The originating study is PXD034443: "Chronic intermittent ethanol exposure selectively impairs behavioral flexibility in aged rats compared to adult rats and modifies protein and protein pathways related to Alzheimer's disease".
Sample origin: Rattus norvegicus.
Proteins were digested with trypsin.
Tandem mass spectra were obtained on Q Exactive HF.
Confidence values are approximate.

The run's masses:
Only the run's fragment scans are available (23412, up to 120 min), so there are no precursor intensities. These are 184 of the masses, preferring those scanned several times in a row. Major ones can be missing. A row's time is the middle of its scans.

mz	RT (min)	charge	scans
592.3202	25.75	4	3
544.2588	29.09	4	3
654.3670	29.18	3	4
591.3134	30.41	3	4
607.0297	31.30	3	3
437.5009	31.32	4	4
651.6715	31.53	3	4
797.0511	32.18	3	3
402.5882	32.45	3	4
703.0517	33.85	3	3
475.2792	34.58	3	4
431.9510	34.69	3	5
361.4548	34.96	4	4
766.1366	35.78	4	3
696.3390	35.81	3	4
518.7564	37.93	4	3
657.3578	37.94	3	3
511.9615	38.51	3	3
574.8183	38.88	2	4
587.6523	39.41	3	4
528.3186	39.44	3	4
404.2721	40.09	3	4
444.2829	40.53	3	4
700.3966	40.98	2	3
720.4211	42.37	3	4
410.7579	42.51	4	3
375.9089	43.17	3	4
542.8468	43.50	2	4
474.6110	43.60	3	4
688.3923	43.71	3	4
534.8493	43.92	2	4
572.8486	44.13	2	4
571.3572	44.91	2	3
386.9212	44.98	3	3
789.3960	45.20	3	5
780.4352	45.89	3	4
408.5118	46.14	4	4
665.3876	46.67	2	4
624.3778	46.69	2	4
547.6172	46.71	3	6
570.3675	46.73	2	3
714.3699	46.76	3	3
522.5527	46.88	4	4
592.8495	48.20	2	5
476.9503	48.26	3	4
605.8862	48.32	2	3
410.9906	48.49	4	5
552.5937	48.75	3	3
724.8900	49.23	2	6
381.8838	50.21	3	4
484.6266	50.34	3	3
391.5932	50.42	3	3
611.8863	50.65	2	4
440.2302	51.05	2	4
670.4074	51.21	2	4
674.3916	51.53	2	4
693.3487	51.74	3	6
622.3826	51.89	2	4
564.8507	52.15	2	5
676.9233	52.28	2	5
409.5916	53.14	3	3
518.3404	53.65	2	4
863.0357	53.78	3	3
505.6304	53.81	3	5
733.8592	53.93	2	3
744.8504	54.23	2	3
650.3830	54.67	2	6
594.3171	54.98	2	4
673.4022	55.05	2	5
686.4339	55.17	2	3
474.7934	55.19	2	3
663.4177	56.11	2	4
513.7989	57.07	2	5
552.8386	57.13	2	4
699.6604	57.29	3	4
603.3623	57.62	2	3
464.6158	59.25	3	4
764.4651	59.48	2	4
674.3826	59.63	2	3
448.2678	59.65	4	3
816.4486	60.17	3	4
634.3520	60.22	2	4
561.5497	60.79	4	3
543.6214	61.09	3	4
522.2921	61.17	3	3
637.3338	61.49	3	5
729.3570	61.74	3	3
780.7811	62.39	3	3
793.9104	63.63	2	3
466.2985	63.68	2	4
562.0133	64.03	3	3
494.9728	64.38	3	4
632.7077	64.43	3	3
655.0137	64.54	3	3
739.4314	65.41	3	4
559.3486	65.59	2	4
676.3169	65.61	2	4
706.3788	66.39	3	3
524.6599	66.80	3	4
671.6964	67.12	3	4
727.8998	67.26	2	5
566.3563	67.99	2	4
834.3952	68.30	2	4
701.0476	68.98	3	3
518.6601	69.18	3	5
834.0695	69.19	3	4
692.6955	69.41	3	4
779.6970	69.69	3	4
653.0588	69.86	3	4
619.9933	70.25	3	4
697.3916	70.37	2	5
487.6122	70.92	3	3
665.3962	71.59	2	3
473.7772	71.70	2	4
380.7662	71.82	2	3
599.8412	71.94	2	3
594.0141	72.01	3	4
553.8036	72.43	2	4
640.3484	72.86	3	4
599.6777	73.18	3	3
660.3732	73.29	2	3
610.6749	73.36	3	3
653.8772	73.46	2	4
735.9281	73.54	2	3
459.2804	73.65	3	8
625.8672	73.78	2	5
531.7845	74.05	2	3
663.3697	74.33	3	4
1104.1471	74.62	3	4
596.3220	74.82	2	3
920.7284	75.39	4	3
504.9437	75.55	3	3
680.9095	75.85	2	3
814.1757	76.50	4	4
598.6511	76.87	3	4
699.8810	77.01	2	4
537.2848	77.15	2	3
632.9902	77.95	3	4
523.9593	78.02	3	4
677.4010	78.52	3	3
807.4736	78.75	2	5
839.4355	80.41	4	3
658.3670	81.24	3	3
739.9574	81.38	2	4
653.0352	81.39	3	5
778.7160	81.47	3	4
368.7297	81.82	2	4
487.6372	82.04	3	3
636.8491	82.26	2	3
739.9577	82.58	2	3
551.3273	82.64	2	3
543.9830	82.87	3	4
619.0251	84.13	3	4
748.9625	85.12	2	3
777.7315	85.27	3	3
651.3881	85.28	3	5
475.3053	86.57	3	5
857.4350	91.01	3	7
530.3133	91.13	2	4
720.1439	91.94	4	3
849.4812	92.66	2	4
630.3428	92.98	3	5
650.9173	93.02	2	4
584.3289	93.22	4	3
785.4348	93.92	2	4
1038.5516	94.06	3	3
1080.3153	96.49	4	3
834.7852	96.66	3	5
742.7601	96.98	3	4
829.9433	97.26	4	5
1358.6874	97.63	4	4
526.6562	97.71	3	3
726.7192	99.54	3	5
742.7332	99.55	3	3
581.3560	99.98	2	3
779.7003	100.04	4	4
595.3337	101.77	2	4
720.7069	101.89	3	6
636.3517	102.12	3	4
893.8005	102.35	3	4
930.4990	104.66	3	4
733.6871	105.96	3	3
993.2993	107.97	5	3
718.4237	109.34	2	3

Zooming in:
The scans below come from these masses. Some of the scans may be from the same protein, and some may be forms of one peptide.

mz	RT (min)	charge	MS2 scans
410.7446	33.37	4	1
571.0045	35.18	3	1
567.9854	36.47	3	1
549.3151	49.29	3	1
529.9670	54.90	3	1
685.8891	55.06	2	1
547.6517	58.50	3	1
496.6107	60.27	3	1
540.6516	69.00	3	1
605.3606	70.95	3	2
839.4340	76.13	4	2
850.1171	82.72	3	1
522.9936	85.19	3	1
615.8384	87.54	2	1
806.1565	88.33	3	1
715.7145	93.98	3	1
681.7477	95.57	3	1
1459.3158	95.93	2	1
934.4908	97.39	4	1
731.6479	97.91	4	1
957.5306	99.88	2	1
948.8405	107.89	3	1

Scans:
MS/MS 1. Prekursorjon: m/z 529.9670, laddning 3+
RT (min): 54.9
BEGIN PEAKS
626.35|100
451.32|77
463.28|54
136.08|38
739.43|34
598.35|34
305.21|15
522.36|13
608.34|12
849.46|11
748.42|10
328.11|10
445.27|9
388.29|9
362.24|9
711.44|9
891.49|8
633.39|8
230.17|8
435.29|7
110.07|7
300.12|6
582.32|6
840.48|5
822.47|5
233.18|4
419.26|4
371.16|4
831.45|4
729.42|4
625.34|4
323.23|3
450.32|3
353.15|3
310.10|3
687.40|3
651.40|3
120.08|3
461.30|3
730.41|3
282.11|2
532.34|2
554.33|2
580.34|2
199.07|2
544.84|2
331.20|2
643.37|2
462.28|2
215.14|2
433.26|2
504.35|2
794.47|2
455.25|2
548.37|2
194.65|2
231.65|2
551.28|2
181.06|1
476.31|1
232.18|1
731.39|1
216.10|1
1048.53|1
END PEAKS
Possible identities: {"[+304.2071]-GTYLTN[-17.0265]EAK[+304.2071]": "fairly high"}
From: Cell adhesion molecule 2 (Cadm2, Q1WIM2)
Labelled peaks: Y immonium at 136.08; int. TN[-17.0265]-18 at 181.06; int. TN[-17.0265] at 199.07; int. LT at 215.14; cleaved tag at 305.21; int. TN[-17.0265]E-18 at 310.10; int. TN[-17.0265]E at 328.11; b1 at 362.24; a2 at 435.29; b2-18 at 445.27; y1 at 451.32; b2 at 463.28; y2-18 at 504.35; y2 at 522.36; a3 at 598.35; b3-18 at 608.34; b3 at 626.35; y3-18 at 633.39; y3 at 651.40; a4 at 711.44; y4-18 at 730.41; y4-17 at 731.39; b4 at 739.43; y4 at 748.42; b5-18 at 822.47; y5-18 at 831.45; b5 at 840.48; y5 at 849.46; b7-18 at 1048.53

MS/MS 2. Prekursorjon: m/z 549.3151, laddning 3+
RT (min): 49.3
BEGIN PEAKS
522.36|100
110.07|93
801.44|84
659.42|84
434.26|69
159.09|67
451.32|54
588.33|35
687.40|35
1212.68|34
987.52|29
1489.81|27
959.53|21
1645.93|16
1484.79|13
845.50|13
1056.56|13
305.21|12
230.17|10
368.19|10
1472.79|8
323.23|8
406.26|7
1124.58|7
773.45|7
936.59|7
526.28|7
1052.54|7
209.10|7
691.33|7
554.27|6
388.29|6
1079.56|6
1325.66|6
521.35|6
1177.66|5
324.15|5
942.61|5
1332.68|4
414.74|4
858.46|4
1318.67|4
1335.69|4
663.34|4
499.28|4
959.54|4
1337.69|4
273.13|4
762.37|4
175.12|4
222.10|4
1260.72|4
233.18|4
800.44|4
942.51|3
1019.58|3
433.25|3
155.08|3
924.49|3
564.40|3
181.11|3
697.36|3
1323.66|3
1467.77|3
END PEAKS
Possible identities: {"[+304.2071]-EPGVNWHAK[+304.2071]": "high"}
From: Opioid growth factor receptor (Ogfr, Q9QXY4)
Labelled peaks: H immonium at 110.07; int. PG at 155.08; W immonium at 159.09; int. HA-28 at 181.11; int. HA at 209.10; cleaved tag at 305.21; int. WH at 324.15; int. PGVN at 368.19; a1 at 406.26; y4-17^2+ at 414.74; b1 at 434.26; y1 at 451.32; y2 at 522.36; int. PGVNW at 554.27; b3 at 588.33; y3 at 659.42; b4 at 687.40; int. PGVNWH at 691.33; a5 at 773.45; b5 at 801.44; y4 at 845.50; y5-17 at 942.51; a6 at 959.53; y5 at 959.54; b6 at 987.52; b7 at 1124.58; y8 at 1212.68; parent at 1645.93

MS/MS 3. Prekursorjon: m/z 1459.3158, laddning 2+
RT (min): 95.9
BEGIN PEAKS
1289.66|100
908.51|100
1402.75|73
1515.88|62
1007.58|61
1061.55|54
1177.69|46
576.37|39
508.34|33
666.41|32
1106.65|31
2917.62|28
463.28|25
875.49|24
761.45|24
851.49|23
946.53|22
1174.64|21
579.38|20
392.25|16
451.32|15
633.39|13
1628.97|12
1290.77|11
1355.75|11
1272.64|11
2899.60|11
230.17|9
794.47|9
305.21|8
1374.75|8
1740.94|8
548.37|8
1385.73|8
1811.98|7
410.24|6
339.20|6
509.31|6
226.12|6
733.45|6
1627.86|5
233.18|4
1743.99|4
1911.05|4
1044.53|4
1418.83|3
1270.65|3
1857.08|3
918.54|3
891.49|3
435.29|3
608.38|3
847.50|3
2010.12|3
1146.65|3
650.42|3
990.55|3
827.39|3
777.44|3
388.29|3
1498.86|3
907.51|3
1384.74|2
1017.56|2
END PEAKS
Possible identities: {"[+304.2071]-SAIGQNADLDLPQIAVVGGQSAGK[+304.2071]": "high"}
From: Dynamin-1 (Dnm1, P21575)
Labelled peaks: int. PQ at 226.12; cleaved tag at 305.21; int. LPQ at 339.20; b1 at 392.25; int. PQIA at 410.24; a2 at 435.29; y1 at 451.32; b2 at 463.28; y2 at 508.34; int. PQIAV at 509.31; a3 at 548.37; b3 at 576.37; y3 at 579.38; int. PQIAVV at 608.38; b4 at 633.39; y4 at 666.41; a5 at 733.45; b5 at 761.45; y5-17 at 777.44; y5 at 794.47; a6 at 847.50; y6 at 851.49; b6 at 875.49; y7-17 at 891.49; y7 at 908.51; a7 at 918.54; b7 at 946.53; y8-17 at 990.55; y8 at 1007.58; b8-17 at 1044.53; b8 at 1061.55; y9 at 1106.65; a9 at 1146.65; b9 at 1174.64; y10 at 1177.69; b10-17 at 1272.64; b10 at 1289.66; y11 at 1290.77; a11 at 1374.75; b11-18 at 1384.74; b11-17 at 1385.73; b11 at 1402.75; y12 at 1418.83; y13-17 at 1498.86; y13 at 1515.88; b13 at 1627.86; y14 at 1628.97; b14 at 1740.94; y15 at 1743.99; b15 at 1811.98; y16 at 1857.08; b16 at 1911.05; b17 at 2010.12; parent at 2917.62

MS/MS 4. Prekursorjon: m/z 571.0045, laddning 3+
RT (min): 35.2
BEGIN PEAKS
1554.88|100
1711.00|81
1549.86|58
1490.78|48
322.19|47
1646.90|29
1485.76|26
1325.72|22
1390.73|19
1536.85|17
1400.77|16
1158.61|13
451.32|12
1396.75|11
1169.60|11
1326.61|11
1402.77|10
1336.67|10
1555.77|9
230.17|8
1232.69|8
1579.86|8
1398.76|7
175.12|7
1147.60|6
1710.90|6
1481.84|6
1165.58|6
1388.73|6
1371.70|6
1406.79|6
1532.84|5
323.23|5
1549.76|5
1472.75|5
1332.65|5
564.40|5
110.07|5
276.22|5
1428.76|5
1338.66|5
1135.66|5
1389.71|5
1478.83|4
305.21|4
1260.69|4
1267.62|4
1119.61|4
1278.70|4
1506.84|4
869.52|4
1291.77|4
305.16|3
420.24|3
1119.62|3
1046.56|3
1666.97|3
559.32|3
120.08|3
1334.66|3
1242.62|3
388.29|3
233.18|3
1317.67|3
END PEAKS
Possible identities: {"[+304.2071]-DRPTTGNTLK[+304.2071]": "fairly high"}
From: Calcium uptake protein 1, mitochondrial (Micu1, Q6P6Q9)
Labelled peaks: cleaved tag at 305.21; b1 at 420.24; y1 at 451.32; b2-17 at 559.32; y2 at 564.40; b7 at 1046.56; a8 at 1119.61; y8 at 1135.66; b8 at 1147.60; a9 at 1232.69; b9 at 1260.69; y9 at 1291.77; parent at 1711.00

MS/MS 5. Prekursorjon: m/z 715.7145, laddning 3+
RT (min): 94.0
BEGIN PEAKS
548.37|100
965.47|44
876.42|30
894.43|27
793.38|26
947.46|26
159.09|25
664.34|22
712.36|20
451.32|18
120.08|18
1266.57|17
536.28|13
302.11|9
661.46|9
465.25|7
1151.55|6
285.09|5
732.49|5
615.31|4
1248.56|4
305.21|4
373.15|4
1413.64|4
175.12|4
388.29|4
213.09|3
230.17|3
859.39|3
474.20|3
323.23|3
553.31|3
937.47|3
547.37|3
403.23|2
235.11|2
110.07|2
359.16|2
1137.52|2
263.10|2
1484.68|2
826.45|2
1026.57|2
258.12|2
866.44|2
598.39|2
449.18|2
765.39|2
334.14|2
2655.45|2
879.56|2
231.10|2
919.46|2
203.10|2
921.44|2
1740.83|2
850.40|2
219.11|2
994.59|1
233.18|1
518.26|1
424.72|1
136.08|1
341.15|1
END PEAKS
Possible identities: {"[+304.2071]-C[+57.0215]AQETAWDFALPK[+304.2071]": "high"}
From: Calcium uptake protein 1, mitochondrial (Micu1, Q6P6Q9)
Labelled peaks: F immonium at 120.08; W immonium at 159.09; int. ET-28 at 203.10; int. ET-18 at 213.09; int. FA at 219.11; int. ET at 231.10; int. DF-28 at 235.11; int. AW at 258.12; int. DF at 263.10; int. WD at 302.11; cleaved tag at 305.21; int. DFA at 334.14; int. QET-18 at 341.15; int. QET at 359.16; int. AWD at 373.15; int. WDF at 449.18; y1 at 451.32; b1 at 465.25; int. TAWD at 474.20; b2 at 536.28; y2 at 548.37; y3 at 661.46; b3 at 664.34; y4 at 732.49; a4 at 765.39; b4 at 793.38; a5 at 866.44; b5-18 at 876.42; y5 at 879.56; b5 at 894.43; a6 at 937.47; b6-18 at 947.46; b6 at 965.47; y6 at 994.59; b7 at 1151.55; b8-18 at 1248.56; b8 at 1266.57; b9 at 1413.64; b10 at 1484.68

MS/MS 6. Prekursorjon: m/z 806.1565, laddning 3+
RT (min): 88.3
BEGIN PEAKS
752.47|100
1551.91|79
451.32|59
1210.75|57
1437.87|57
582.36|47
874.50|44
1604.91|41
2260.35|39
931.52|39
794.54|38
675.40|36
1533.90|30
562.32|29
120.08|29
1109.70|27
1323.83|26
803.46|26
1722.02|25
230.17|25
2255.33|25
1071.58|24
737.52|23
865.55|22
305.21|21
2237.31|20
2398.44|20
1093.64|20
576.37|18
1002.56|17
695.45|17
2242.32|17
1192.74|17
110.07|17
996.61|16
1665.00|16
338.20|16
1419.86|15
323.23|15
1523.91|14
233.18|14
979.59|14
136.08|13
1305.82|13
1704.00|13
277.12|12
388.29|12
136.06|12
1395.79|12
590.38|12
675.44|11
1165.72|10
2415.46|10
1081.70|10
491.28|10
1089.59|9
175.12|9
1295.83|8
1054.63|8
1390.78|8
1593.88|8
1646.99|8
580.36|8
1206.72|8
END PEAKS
Possible identities: {"[+304.2071]-K[+304.2071]GW[+15.9949]LTINNIGIMK[+304.2071]": "fairly high"}
From: Dynamin-1 (Dnm1, P21575)
Labelled peaks: cleaved tag at 305.21; y1 at 451.32; y2 at 582.36; y3 at 695.45; b1 at 737.52; y4 at 752.47; b2 at 794.54; y11-17^2+ at 803.46; y5 at 865.55; y6 at 979.59; b3 at 996.61; a4 at 1081.70; y7 at 1093.64; b4 at 1109.70; b5-18 at 1192.74; y8 at 1206.72; b5 at 1210.75; a6 at 1295.83; b6-18 at 1305.82; b6 at 1323.83; b7-18 at 1419.86; b7 at 1437.87; a8 at 1523.91; b8-18 at 1533.90; b8 at 1551.91; y11-18 at 1604.91; b9-18 at 1646.99; b9 at 1665.00; b10-18 at 1704.00; b10 at 1722.02

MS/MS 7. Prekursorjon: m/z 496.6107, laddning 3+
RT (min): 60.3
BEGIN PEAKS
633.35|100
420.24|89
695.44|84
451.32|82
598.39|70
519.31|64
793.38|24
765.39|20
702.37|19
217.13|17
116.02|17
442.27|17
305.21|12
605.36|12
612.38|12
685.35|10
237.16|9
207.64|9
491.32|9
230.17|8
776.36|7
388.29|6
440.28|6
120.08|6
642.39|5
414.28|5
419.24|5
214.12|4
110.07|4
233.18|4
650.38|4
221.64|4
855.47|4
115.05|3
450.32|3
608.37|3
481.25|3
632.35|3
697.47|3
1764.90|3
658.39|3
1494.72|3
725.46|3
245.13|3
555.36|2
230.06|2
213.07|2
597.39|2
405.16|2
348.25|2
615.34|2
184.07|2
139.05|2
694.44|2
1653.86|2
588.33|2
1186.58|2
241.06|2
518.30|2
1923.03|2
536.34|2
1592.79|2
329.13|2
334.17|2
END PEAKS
Possible identities: {"[+304.2071]-DVNC[+57.0215]PFK[+304.2071]": "high"}
From: RNA transcription, translation and transport factor protein (Rtraf, Q6QI16)
Labelled peaks: F immonium at 120.08; int. VN at 214.12; int. PF-28 at 217.13; int. PF at 245.13; cleaved tag at 305.21; int. C[+57.0215]PF at 405.16; b1 at 420.24; y1 at 451.32; a2 at 491.32; b2 at 519.31; y2 at 598.39; a3 at 605.36; b3-18 at 615.34; b3 at 633.35; y3 at 695.44; a4 at 765.39; b4-17 at 776.36; b4 at 793.38; y4 at 855.47

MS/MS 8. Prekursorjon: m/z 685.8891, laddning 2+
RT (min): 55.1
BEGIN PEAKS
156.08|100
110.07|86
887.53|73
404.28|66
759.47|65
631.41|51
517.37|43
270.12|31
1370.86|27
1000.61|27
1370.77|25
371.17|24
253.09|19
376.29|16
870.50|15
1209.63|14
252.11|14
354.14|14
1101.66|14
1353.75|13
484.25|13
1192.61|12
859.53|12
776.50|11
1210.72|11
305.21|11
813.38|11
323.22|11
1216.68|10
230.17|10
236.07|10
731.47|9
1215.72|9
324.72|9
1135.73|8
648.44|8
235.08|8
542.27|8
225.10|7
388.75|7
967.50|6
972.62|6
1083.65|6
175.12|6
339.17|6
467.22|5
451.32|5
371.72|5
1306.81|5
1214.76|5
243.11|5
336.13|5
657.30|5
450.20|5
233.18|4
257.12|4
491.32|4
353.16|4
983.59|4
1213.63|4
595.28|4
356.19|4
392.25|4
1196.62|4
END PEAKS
Possible identities: {"[+304.2071]-VLNQQLTNH": "high"}
From: Dynamin-1 (Dnm1, P21575) (or a close relative)
Labelled peaks: H immonium at 110.07; y1 at 156.08; int. NQ at 243.11; y2-18 at 252.11; y2-17 at 253.09; int. QQ at 257.12; y2 at 270.12; cleaved tag at 305.21; y3-18 at 353.16; y3-17 at 354.14; int. LNQ at 356.19; y3 at 371.17; a1 at 376.29; b1 at 404.28; y4-17 at 467.22; y4 at 484.25; b2 at 517.37; y5-17 at 595.28; b3 at 631.41; a4 at 731.47; b4 at 759.47; a5 at 859.53; b5-17 at 870.50; b5 at 887.53; y8 at 967.50; a6 at 972.62; b6-17 at 983.59; b6 at 1000.61; b7-18 at 1083.65; b7 at 1101.66; parent at 1370.77

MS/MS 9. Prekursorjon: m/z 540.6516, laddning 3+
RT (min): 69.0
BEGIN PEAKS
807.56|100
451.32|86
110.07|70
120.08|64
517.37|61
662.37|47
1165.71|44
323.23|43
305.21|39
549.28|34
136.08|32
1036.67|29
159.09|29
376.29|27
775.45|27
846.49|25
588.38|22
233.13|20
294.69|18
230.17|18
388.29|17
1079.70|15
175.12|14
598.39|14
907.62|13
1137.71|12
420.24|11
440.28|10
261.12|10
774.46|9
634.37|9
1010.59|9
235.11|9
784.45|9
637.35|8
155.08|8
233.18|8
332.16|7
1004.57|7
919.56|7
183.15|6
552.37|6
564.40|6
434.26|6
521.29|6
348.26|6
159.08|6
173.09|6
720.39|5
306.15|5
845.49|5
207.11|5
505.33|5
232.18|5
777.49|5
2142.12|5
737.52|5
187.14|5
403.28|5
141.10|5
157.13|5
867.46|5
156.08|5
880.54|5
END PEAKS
Possible identities: {"[+304.2071]-DEIIAWHK[+304.2071]": "high"}
From: Transformation/transcription domain-associated protein (Trrap, A0ABK0M266)
Labelled peaks: H immonium at 110.07; W immonium at 159.09; y2^2+ at 294.69; cleaved tag at 305.21; b1 at 420.24; y1 at 451.32; a2 at 521.29; b2 at 549.28; y2 at 588.38; a3 at 634.37; b3 at 662.37; y3 at 774.46; b4 at 775.45; y4 at 845.49; b5 at 846.49

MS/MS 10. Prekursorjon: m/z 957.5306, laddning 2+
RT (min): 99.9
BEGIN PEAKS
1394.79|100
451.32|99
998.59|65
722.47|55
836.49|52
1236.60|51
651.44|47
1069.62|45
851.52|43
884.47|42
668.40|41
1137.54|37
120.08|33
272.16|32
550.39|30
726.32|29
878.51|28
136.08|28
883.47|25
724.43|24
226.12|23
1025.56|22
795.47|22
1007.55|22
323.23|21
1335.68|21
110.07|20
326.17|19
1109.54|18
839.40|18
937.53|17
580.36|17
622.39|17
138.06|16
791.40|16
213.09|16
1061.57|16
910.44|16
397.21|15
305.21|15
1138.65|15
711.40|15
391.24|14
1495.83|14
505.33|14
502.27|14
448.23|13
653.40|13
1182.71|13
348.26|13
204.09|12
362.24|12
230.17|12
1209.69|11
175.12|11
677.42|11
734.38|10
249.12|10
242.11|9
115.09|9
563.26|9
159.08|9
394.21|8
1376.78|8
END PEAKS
Possible identities: {"TGLFTPDLAFEATVK[+304.2071]": "high"}
From: Dynamin-1 (Dnm1, P21575)
Labelled peaks: F immonium at 120.08; b2 at 159.08; int. PD at 213.09; int. FT at 249.12; b3 at 272.16; cleaved tag at 305.21; int. PDL at 326.17; int. PDLA at 397.21; y1 at 451.32; b5-18 at 502.27; y2 at 550.39; y3 at 651.44; y4 at 722.47; y5 at 851.52; y6 at 998.59; y7 at 1069.62; y8 at 1182.71; y10-18 at 1376.78; y10 at 1394.79; y11 at 1495.83

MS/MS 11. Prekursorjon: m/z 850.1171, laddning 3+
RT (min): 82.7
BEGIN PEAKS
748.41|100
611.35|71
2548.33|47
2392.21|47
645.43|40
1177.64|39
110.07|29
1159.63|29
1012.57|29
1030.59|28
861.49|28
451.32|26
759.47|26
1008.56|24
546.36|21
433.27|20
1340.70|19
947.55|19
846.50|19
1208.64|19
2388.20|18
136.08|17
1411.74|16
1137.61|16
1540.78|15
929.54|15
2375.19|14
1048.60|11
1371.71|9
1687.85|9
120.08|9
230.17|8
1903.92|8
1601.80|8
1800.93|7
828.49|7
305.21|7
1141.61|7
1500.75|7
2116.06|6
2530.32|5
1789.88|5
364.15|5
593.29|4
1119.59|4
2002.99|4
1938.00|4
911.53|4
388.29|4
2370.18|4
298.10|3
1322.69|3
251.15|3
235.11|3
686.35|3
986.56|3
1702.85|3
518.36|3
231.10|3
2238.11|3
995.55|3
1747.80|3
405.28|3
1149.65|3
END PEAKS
Possible identities: {"[+304.2071]-QLVNSTTEYAEFLHC[+57.0215]K[+304.2071]": "high"}
From: Dynamin-1 (Dnm1, P21575)
Labelled peaks: H immonium at 110.07; F immonium at 120.08; Y immonium at 136.08; int. TE at 231.10; int. YA at 235.11; int. LH at 251.15; int. HC[+57.0215] at 298.10; cleaved tag at 305.21; int. EYA at 364.15; a1 at 405.28; b1 at 433.27; y1 at 451.32; a2 at 518.36; b2 at 546.36; y2 at 611.35; b3 at 645.43; y8^2+ at 686.35; y3 at 748.41; b4 at 759.47; b5-18 at 828.49; b5 at 846.50; y4 at 861.49; b6-18 at 929.54; b6 at 947.55; y5 at 1008.56; b7-18 at 1030.59; b7 at 1048.60; y6-18 at 1119.59; y6 at 1137.61; a8 at 1149.65; b8-18 at 1159.63; b8 at 1177.64; y7 at 1208.64; b9-18 at 1322.69; b9 at 1340.70; y8 at 1371.71; b10 at 1411.74; y9 at 1500.75; b11 at 1540.78; y10 at 1601.80; b12 at 1687.85; y11 at 1702.85; y12 at 1789.88; b13 at 1800.93; y13 at 1903.92; b14 at 1938.00; y14 at 2002.99; y15 at 2116.06; parent at 2548.33

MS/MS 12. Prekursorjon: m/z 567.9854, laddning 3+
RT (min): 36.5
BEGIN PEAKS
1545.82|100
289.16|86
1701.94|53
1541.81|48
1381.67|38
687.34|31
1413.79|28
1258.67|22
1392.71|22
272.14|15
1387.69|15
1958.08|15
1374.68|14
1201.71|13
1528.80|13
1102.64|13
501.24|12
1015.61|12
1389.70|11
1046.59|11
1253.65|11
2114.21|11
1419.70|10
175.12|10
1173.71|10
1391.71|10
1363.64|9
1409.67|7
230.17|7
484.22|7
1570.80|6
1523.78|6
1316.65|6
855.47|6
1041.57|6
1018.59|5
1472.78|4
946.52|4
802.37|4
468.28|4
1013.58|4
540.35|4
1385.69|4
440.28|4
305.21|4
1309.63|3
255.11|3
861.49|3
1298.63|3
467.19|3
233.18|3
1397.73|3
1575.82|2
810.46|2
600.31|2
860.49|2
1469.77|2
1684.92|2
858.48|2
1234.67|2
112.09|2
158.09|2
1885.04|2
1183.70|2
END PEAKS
Possible identities: {"[+304.2071]-YK[+304.2071]DSVPDNR": "high"}
From: RNA transcription, translation and transport factor protein (Rtraf, Q6QI16)
Labelled peaks: R-17 immonium at 112.09; y1-17 at 158.09; y1 at 175.12; y2-17 at 272.14; y2 at 289.16; cleaved tag at 305.21; a1 at 440.28; b1 at 468.28; y4-17 at 484.22; y4 at 501.24; y5 at 600.31; y6 at 687.34; y7 at 802.37; b3 at 1015.61; b4 at 1102.64; a5 at 1173.71; b5-18 at 1183.70; b5 at 1201.71; y8 at 1234.67; b7 at 1413.79; parent at 1701.94

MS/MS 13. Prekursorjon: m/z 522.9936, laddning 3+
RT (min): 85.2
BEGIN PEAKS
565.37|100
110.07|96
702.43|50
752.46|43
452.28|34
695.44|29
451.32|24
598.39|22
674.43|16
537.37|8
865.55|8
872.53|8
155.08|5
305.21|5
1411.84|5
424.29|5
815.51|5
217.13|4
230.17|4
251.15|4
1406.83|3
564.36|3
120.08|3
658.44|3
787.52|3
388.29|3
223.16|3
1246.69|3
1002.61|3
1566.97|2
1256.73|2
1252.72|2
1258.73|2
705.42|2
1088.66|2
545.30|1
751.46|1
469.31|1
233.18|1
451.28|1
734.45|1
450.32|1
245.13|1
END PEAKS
Possible identities: {"[+304.2071]-FLHLGPFK[+304.2071]": "high"}
From: Cadherin 9 (Cdh9, A0ABK0LDS0)
Labelled peaks: H immonium at 110.07; F immonium at 120.08; int. GP at 155.08; int. PF-28 at 217.13; int. LH-28 at 223.16; int. PF at 245.13; int. LH at 251.15; cleaved tag at 305.21; a1 at 424.29; y1 at 451.32; b1 at 452.28; a2 at 537.37; b2 at 565.37; y2 at 598.39; a3 at 674.43; y3 at 695.44; b3 at 702.43; y4-18 at 734.45; y4 at 752.46; a4 at 787.52; b4 at 815.51; y5 at 865.55; b5 at 872.53; y6 at 1002.61; parent at 1566.97

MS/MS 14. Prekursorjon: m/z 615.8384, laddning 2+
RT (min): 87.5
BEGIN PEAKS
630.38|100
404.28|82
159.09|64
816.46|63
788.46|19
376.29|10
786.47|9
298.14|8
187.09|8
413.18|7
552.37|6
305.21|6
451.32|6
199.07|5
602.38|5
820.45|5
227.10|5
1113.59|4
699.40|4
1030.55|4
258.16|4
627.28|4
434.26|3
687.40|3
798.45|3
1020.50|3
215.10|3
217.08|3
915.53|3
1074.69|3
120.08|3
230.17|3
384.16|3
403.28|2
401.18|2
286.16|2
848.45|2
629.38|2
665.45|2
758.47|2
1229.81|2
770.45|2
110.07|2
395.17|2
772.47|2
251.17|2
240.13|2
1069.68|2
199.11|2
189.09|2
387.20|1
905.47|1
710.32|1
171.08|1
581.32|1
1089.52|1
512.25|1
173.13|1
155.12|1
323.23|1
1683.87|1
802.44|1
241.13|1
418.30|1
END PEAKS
Possible identities: unassigned

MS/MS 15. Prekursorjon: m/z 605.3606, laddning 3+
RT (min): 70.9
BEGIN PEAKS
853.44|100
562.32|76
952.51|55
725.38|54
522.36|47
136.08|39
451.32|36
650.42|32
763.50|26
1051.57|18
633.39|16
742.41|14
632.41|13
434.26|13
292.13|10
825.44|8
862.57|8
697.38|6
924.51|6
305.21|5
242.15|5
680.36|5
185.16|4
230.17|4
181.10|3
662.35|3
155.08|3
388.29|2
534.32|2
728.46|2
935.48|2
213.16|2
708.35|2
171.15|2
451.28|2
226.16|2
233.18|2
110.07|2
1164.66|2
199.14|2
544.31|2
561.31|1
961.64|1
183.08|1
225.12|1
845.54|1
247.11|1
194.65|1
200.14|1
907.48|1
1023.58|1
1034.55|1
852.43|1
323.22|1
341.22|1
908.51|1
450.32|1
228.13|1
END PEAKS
Possible identities: {"[+304.2071]-EQYQVVIQAK[+304.2071]": "high"}
From: Cadherin 9 (Cdh9, A0ABK0LDS0)
Labelled peaks: Y immonium at 136.08; int. VV-28 at 171.15; int. VI-28 at 185.16; int. VV at 199.14; int. QV-28 at 200.14; int. VI at 213.16; y1^2+ at 226.16; int. QV at 228.13; int. IQ at 242.15; int. QY at 292.13; cleaved tag at 305.21; int. VIQ at 341.22; b1 at 434.26; y1 at 451.32; y2 at 522.36; a2 at 534.32; b2-18 at 544.31; b2 at 562.32; y3-18 at 632.41; y3-17 at 633.39; y3 at 650.42; a3 at 697.38; b3-17 at 708.35; b3 at 725.38; y4 at 763.50; a4 at 825.44; y5-17 at 845.54; b4 at 853.44; y5 at 862.57; a5 at 924.51; b5-17 at 935.48; b5 at 952.51; y6 at 961.64; a6 at 1023.58; b6-17 at 1034.55; b6 at 1051.57; b7 at 1164.66

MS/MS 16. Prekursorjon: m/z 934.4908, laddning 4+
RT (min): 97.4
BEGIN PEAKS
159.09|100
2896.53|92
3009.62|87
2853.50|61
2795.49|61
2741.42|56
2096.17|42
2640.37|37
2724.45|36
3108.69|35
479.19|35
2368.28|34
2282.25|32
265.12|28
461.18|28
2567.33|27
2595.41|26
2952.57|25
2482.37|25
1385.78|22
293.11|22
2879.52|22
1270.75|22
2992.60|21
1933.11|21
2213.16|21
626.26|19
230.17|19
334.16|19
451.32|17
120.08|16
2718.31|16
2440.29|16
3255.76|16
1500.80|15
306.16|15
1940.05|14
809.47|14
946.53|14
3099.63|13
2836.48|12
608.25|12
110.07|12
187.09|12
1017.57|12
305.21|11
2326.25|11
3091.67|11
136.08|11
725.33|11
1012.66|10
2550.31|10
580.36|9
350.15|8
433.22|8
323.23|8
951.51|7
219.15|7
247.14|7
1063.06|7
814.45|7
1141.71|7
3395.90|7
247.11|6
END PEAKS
Possible identities: {"EYWFVLTAENLSWYK[+304.2071]DDEEK[+304.2071]EK[+304.2071]": "high"}
From: Dynamin-1 (Dnm1, P21575)
Labelled peaks: F immonium at 120.08; Y immonium at 136.08; W immonium at 159.09; a2 at 265.12; b2 at 293.11; cleaved tag at 305.21; int. WFV at 433.22; y1 at 451.32; b3-18 at 461.18; b3 at 479.19; y2 at 580.36; b4-18 at 608.25; b4 at 626.26; b5 at 725.33; y3 at 1012.66; y4 at 1141.71; y5 at 1270.75; y6 at 1385.78; y7 at 1500.80; y8 at 1933.11; y9 at 2096.17; y10 at 2282.25; y12 at 2482.37; y16-18 at 2879.52; y17-18 at 2992.60; y18-18 at 3091.67

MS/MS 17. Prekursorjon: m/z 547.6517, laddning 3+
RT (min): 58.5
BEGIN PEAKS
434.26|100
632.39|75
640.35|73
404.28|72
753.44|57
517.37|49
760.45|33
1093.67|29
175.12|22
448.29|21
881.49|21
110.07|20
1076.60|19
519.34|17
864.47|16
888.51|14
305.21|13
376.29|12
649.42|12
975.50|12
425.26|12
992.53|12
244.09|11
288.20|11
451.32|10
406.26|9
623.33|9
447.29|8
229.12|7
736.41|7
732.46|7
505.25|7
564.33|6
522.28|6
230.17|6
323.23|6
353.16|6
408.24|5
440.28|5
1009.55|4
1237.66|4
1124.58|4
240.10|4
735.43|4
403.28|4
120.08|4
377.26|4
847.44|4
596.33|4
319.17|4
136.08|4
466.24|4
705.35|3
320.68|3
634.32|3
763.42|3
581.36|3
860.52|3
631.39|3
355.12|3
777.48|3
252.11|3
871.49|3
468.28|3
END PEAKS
Compared with scan 8, the neutral mass is about 270.17 Da heavier. Recurring here: scan 8's b1 and b2. Moved by the same mass: that scan's y8 to 1237.66 (y10 here).
Possible identities: {"[+304.2071]-VLN[+0.9840]QQLTNHIR": "high"}
From: Dynamin-1 (Dnm1, P21575) (or a close relative)
Labelled peaks: H immonium at 110.07; y1 at 175.12; int. LN[+0.9840] at 229.12; int. N[+0.9840]Q at 244.09; int. NH at 252.11; y2 at 288.20; cleaved tag at 305.21; y5^2+ at 320.68; int. TNH at 353.16; a1 at 376.29; b1 at 404.28; y3-17 at 408.24; y3 at 425.26; int. LTNH at 466.24; b2 at 517.37; y4-17 at 522.28; y5-17 at 623.33; b3 at 632.39; y5 at 640.35; a4 at 732.46; y6-18 at 735.43; y6-17 at 736.41; y6 at 753.44; b4 at 760.45; a5 at 860.52; y7-17 at 864.47; b5-17 at 871.49; y7 at 881.49; b5 at 888.51; y8-17 at 992.53; y8 at 1009.55; y9 at 1124.58; y10 at 1237.66

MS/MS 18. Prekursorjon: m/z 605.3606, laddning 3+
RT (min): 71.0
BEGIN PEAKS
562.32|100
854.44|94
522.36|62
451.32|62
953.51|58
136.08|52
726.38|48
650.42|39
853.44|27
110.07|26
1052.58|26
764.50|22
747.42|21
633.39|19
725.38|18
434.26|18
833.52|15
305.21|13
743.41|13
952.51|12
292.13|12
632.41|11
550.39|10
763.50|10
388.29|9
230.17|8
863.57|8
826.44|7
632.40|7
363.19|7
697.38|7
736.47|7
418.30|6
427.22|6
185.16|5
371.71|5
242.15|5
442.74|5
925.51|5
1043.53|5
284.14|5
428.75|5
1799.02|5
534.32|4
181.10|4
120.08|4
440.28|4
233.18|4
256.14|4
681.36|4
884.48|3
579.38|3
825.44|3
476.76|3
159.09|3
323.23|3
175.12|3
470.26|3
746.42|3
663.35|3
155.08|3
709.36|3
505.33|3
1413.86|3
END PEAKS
Same precursor as scan 15 and at about the same time. Shared peaks include that scan's b2, b3, b4, b5, y1, y2, y3 and y4.
Possible identities: {"[+304.2071]-EQYQVVIQAK[+304.2071]": "high"}
From: Cadherin 9 (Cdh9, A0ABK0LDS0)
Labelled peaks: Y immonium at 136.08; int. IQ at 242.15; int. QY at 292.13; cleaved tag at 305.21; b1 at 434.26; y1 at 451.32; y2-17 at 505.33; y2 at 522.36; a2 at 534.32; b2 at 562.32; y3-18 at 632.41; y3-17 at 633.39; y3 at 650.42; a3 at 697.38; b3 at 725.38; y4 at 763.50; a4 at 825.44; b4 at 853.44; b5 at 952.51

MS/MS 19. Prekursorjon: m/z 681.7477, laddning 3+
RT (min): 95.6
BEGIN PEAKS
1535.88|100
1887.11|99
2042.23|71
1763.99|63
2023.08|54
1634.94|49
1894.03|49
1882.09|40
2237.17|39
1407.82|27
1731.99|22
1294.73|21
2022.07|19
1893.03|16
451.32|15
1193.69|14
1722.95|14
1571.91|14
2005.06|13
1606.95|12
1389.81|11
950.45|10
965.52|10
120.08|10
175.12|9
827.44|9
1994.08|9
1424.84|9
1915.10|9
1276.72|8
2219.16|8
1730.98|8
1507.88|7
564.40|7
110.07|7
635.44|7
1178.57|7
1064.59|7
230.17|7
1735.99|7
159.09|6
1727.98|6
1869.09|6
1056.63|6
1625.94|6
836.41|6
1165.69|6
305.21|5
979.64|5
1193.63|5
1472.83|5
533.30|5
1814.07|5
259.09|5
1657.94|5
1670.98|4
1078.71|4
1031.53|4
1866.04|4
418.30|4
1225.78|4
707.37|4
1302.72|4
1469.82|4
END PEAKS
Possible identities: {"[+304.2071]-LK[+304.2071]EVFSMAGVVVR": "fairly high"}
From: Heterogeneous nuclear ribonucleoprotein M (Hnrnpm, Q62826)
Labelled peaks: F immonium at 120.08; y1 at 175.12; cleaved tag at 305.21; b1 at 418.30; y9 at 965.52; b3 at 979.64; y10 at 1064.59; b4 at 1078.71; y11 at 1193.63; b5 at 1225.78; b9 at 1571.91; y12 at 1625.94; b10 at 1670.98

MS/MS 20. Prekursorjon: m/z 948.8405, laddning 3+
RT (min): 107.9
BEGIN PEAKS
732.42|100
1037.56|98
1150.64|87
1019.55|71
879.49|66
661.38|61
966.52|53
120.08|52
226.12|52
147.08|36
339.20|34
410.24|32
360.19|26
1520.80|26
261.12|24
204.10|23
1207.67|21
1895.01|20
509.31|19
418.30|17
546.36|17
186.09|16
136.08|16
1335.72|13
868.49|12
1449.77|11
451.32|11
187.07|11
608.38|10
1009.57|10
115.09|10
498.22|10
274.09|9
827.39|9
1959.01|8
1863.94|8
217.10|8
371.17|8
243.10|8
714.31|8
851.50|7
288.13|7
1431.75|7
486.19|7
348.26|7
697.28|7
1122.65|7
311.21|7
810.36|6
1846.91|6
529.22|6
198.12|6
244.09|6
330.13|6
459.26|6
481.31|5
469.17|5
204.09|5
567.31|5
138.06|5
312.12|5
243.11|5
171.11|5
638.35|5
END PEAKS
Possible identities: {"[+304.2071]-LQDAFSAIGQNADLDLPQIAVVGGQ": "high"}
From: Dynamin-1 (Dnm1, P21575)
Labelled peaks: F immonium at 120.08; y1 at 147.08; int. IG at 171.11; y2-18 at 186.09; y2-17 at 187.07; int. PQ-28 at 198.12; y2 at 204.10; int. PQ at 226.12; y3-18 at 243.11; y3-17 at 244.09; y3 at 261.12; int. LPQ at 339.20; y4 at 360.19; int. GQNA at 371.17; int. PQIA at 410.24; b1 at 418.30; y5 at 459.26; int. PQIAV at 509.31; b2 at 546.36; int. PQIAVV at 608.38; b3 at 661.38; b4 at 732.42; a5 at 851.50; y9 at 868.49; b5 at 879.49; b6 at 966.52; a7 at 1009.57; b7-18 at 1019.55; b7 at 1037.56; a8 at 1122.65; b8 at 1150.64; b9 at 1207.67; b10 at 1335.72; b11-18 at 1431.75; b11 at 1449.77; b12 at 1520.80; b15-17 at 1846.91; b15 at 1863.94; b16-18 at 1959.01

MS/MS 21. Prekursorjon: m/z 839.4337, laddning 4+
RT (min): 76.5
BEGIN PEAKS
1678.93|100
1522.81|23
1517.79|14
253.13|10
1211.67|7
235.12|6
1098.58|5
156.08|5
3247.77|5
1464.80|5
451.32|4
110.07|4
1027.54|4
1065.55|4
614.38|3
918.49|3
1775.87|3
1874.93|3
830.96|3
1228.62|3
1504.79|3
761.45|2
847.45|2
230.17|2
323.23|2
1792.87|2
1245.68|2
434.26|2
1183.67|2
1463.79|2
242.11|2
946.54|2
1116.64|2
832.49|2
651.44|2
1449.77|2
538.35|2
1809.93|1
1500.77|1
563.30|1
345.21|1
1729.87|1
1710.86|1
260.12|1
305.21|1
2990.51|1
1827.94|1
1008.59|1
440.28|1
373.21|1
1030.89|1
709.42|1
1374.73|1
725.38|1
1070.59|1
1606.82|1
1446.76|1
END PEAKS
Possible identities: no peptide assigned

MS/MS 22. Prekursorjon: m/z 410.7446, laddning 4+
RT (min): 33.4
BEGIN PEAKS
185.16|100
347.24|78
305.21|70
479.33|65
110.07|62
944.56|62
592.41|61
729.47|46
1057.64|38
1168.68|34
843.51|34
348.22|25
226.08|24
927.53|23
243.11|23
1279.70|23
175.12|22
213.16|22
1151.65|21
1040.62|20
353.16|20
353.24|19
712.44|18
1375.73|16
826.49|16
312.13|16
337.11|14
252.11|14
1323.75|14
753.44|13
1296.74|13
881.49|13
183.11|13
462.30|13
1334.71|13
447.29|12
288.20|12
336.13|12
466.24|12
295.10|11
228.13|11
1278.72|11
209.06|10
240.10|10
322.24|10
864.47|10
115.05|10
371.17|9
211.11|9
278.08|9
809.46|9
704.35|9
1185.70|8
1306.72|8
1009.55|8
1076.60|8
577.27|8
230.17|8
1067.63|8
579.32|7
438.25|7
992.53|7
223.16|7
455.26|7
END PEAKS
Compared with scan 17, the neutral mass is about 0.98 Da lighter. Recurring here: scan 17's y1, y2, y6, y7 and y8.
Possible identities: {"[+304.2071]-VLNQQLTNHIR": "fairly high"}
From: Dynamin-1 (Dnm1, P21575) (or a close relative)
Labelled peaks: H immonium at 110.07; y1 at 175.12; y2 at 288.20; cleaved tag at 305.21; y6 at 753.44; y7-17 at 864.47; y7 at 881.49; y8-17 at 992.53; y8 at 1009.55

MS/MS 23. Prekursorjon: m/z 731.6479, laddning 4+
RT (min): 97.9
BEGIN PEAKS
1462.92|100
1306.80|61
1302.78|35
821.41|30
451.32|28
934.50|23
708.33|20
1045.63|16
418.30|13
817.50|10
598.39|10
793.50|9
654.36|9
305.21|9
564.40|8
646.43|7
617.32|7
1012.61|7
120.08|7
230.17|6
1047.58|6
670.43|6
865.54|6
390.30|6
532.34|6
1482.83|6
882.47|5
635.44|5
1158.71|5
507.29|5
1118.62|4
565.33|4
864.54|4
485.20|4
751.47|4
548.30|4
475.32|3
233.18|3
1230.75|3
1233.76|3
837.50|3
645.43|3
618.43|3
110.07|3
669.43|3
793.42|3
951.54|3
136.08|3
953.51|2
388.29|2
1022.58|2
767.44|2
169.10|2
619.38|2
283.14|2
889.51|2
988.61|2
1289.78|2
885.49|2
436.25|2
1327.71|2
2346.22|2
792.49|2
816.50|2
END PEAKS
Possible identities: {"[+304.2071]-ENC[+57.0215]LILAVSPANSDLANSDALK[+304.2071]": "high"}
From: Dynamin-1 (Dnm1, P21575)
Labelled peaks: int. PAN at 283.14; cleaved tag at 305.21; y1 at 451.32; int. PANSD at 485.20; b2 at 548.30; y2 at 564.40; y3 at 635.44; b3 at 708.33; a4 at 793.42; b4 at 821.41; y5 at 837.50; b5 at 934.50; y6 at 951.54; y7 at 1022.58; b6 at 1047.58; b7 at 1118.62

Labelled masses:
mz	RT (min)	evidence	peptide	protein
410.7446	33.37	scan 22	[+304.2071]-VLNQQLTNHIR	Dnm1 (or a close relative)
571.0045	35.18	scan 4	[+304.2071]-DRPTTGNTLK[+304.2071]	Micu1
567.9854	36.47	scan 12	[+304.2071]-YK[+304.2071]DSVPDNR	Rtraf
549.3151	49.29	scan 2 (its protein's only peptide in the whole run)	[+304.2071]-EPGVNWHAK[+304.2071]	Ogfr (rests on one peptide)
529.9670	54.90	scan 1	[+304.2071]-GTYLTN[-17.0265]EAK[+304.2071]	Cadm2
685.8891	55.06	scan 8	[+304.2071]-VLNQQLTNH	Dnm1 (or a close relative)
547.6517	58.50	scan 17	[+304.2071]-VLN[+0.9840]QQLTNHIR	Dnm1 (or a close relative)
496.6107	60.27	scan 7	[+304.2071]-DVNC[+57.0215]PFK[+304.2071]	Rtraf
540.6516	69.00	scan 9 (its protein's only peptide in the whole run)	[+304.2071]-DEIIAWHK[+304.2071]	Trrap (rests on one peptide)
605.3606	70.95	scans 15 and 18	[+304.2071]-EQYQVVIQAK[+304.2071]	Cdh9
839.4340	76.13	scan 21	no label	-
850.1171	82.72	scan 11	[+304.2071]-QLVNSTTEYAEFLHC[+57.0215]K[+304.2071]	Dnm1
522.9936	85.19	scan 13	[+304.2071]-FLHLGPFK[+304.2071]	Cdh9
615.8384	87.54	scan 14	no label	-
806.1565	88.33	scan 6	[+304.2071]-K[+304.2071]GW[+15.9949]LTINNIGIMK[+304.2071]	Dnm1
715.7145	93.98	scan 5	[+304.2071]-C[+57.0215]AQETAWDFALPK[+304.2071]	Micu1
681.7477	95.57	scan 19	[+304.2071]-LK[+304.2071]EVFSMAGVVVR	Hnrnpm
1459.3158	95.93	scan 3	[+304.2071]-SAIGQNADLDLPQIAVVGGQSAGK[+304.2071]	Dnm1
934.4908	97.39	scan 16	EYWFVLTAENLSWYK[+304.2071]DDEEK[+304.2071]EK[+304.2071]	Dnm1
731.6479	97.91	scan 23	[+304.2071]-ENC[+57.0215]LILAVSPANSDLANSDALK[+304.2071]	Dnm1
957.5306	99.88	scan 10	TGLFTPDLAFEATVK[+304.2071]	Dnm1
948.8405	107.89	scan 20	[+304.2071]-LQDAFSAIGQNADLDLPQIAVVGGQ	Dnm1

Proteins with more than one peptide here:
- Scans 3, 6, 8, 10, 11, 16, 17, 20, 22 and 23: 9 peptides of Dynamin-1 (Dnm1, P21575). These scans cover residues 16-44, 72-87, 167-188, 280-290, 400-414, 523-535 and 540-561 of its 864 residues. 2 of the peptides could also come from a close relative.
- Scans 4 and 5: 2 peptides of Calcium uptake protein 1, mitochondrial (Micu1, Q6P6Q9). These scans cover residues 264-273 and 465-477 of its 477 residues.
- Scans 7 and 12: 2 peptides of RNA transcription, translation and transport factor protein (Rtraf, Q6QI16). These scans cover residues 100-106 and 151-159 of its 296 residues.
- Scans 13, 15 and 18: 2 peptides of Cadherin 9 (Cdh9, A0ABK0LDS0). These scans cover residues 248-257 and 376-383 of its 807 residues.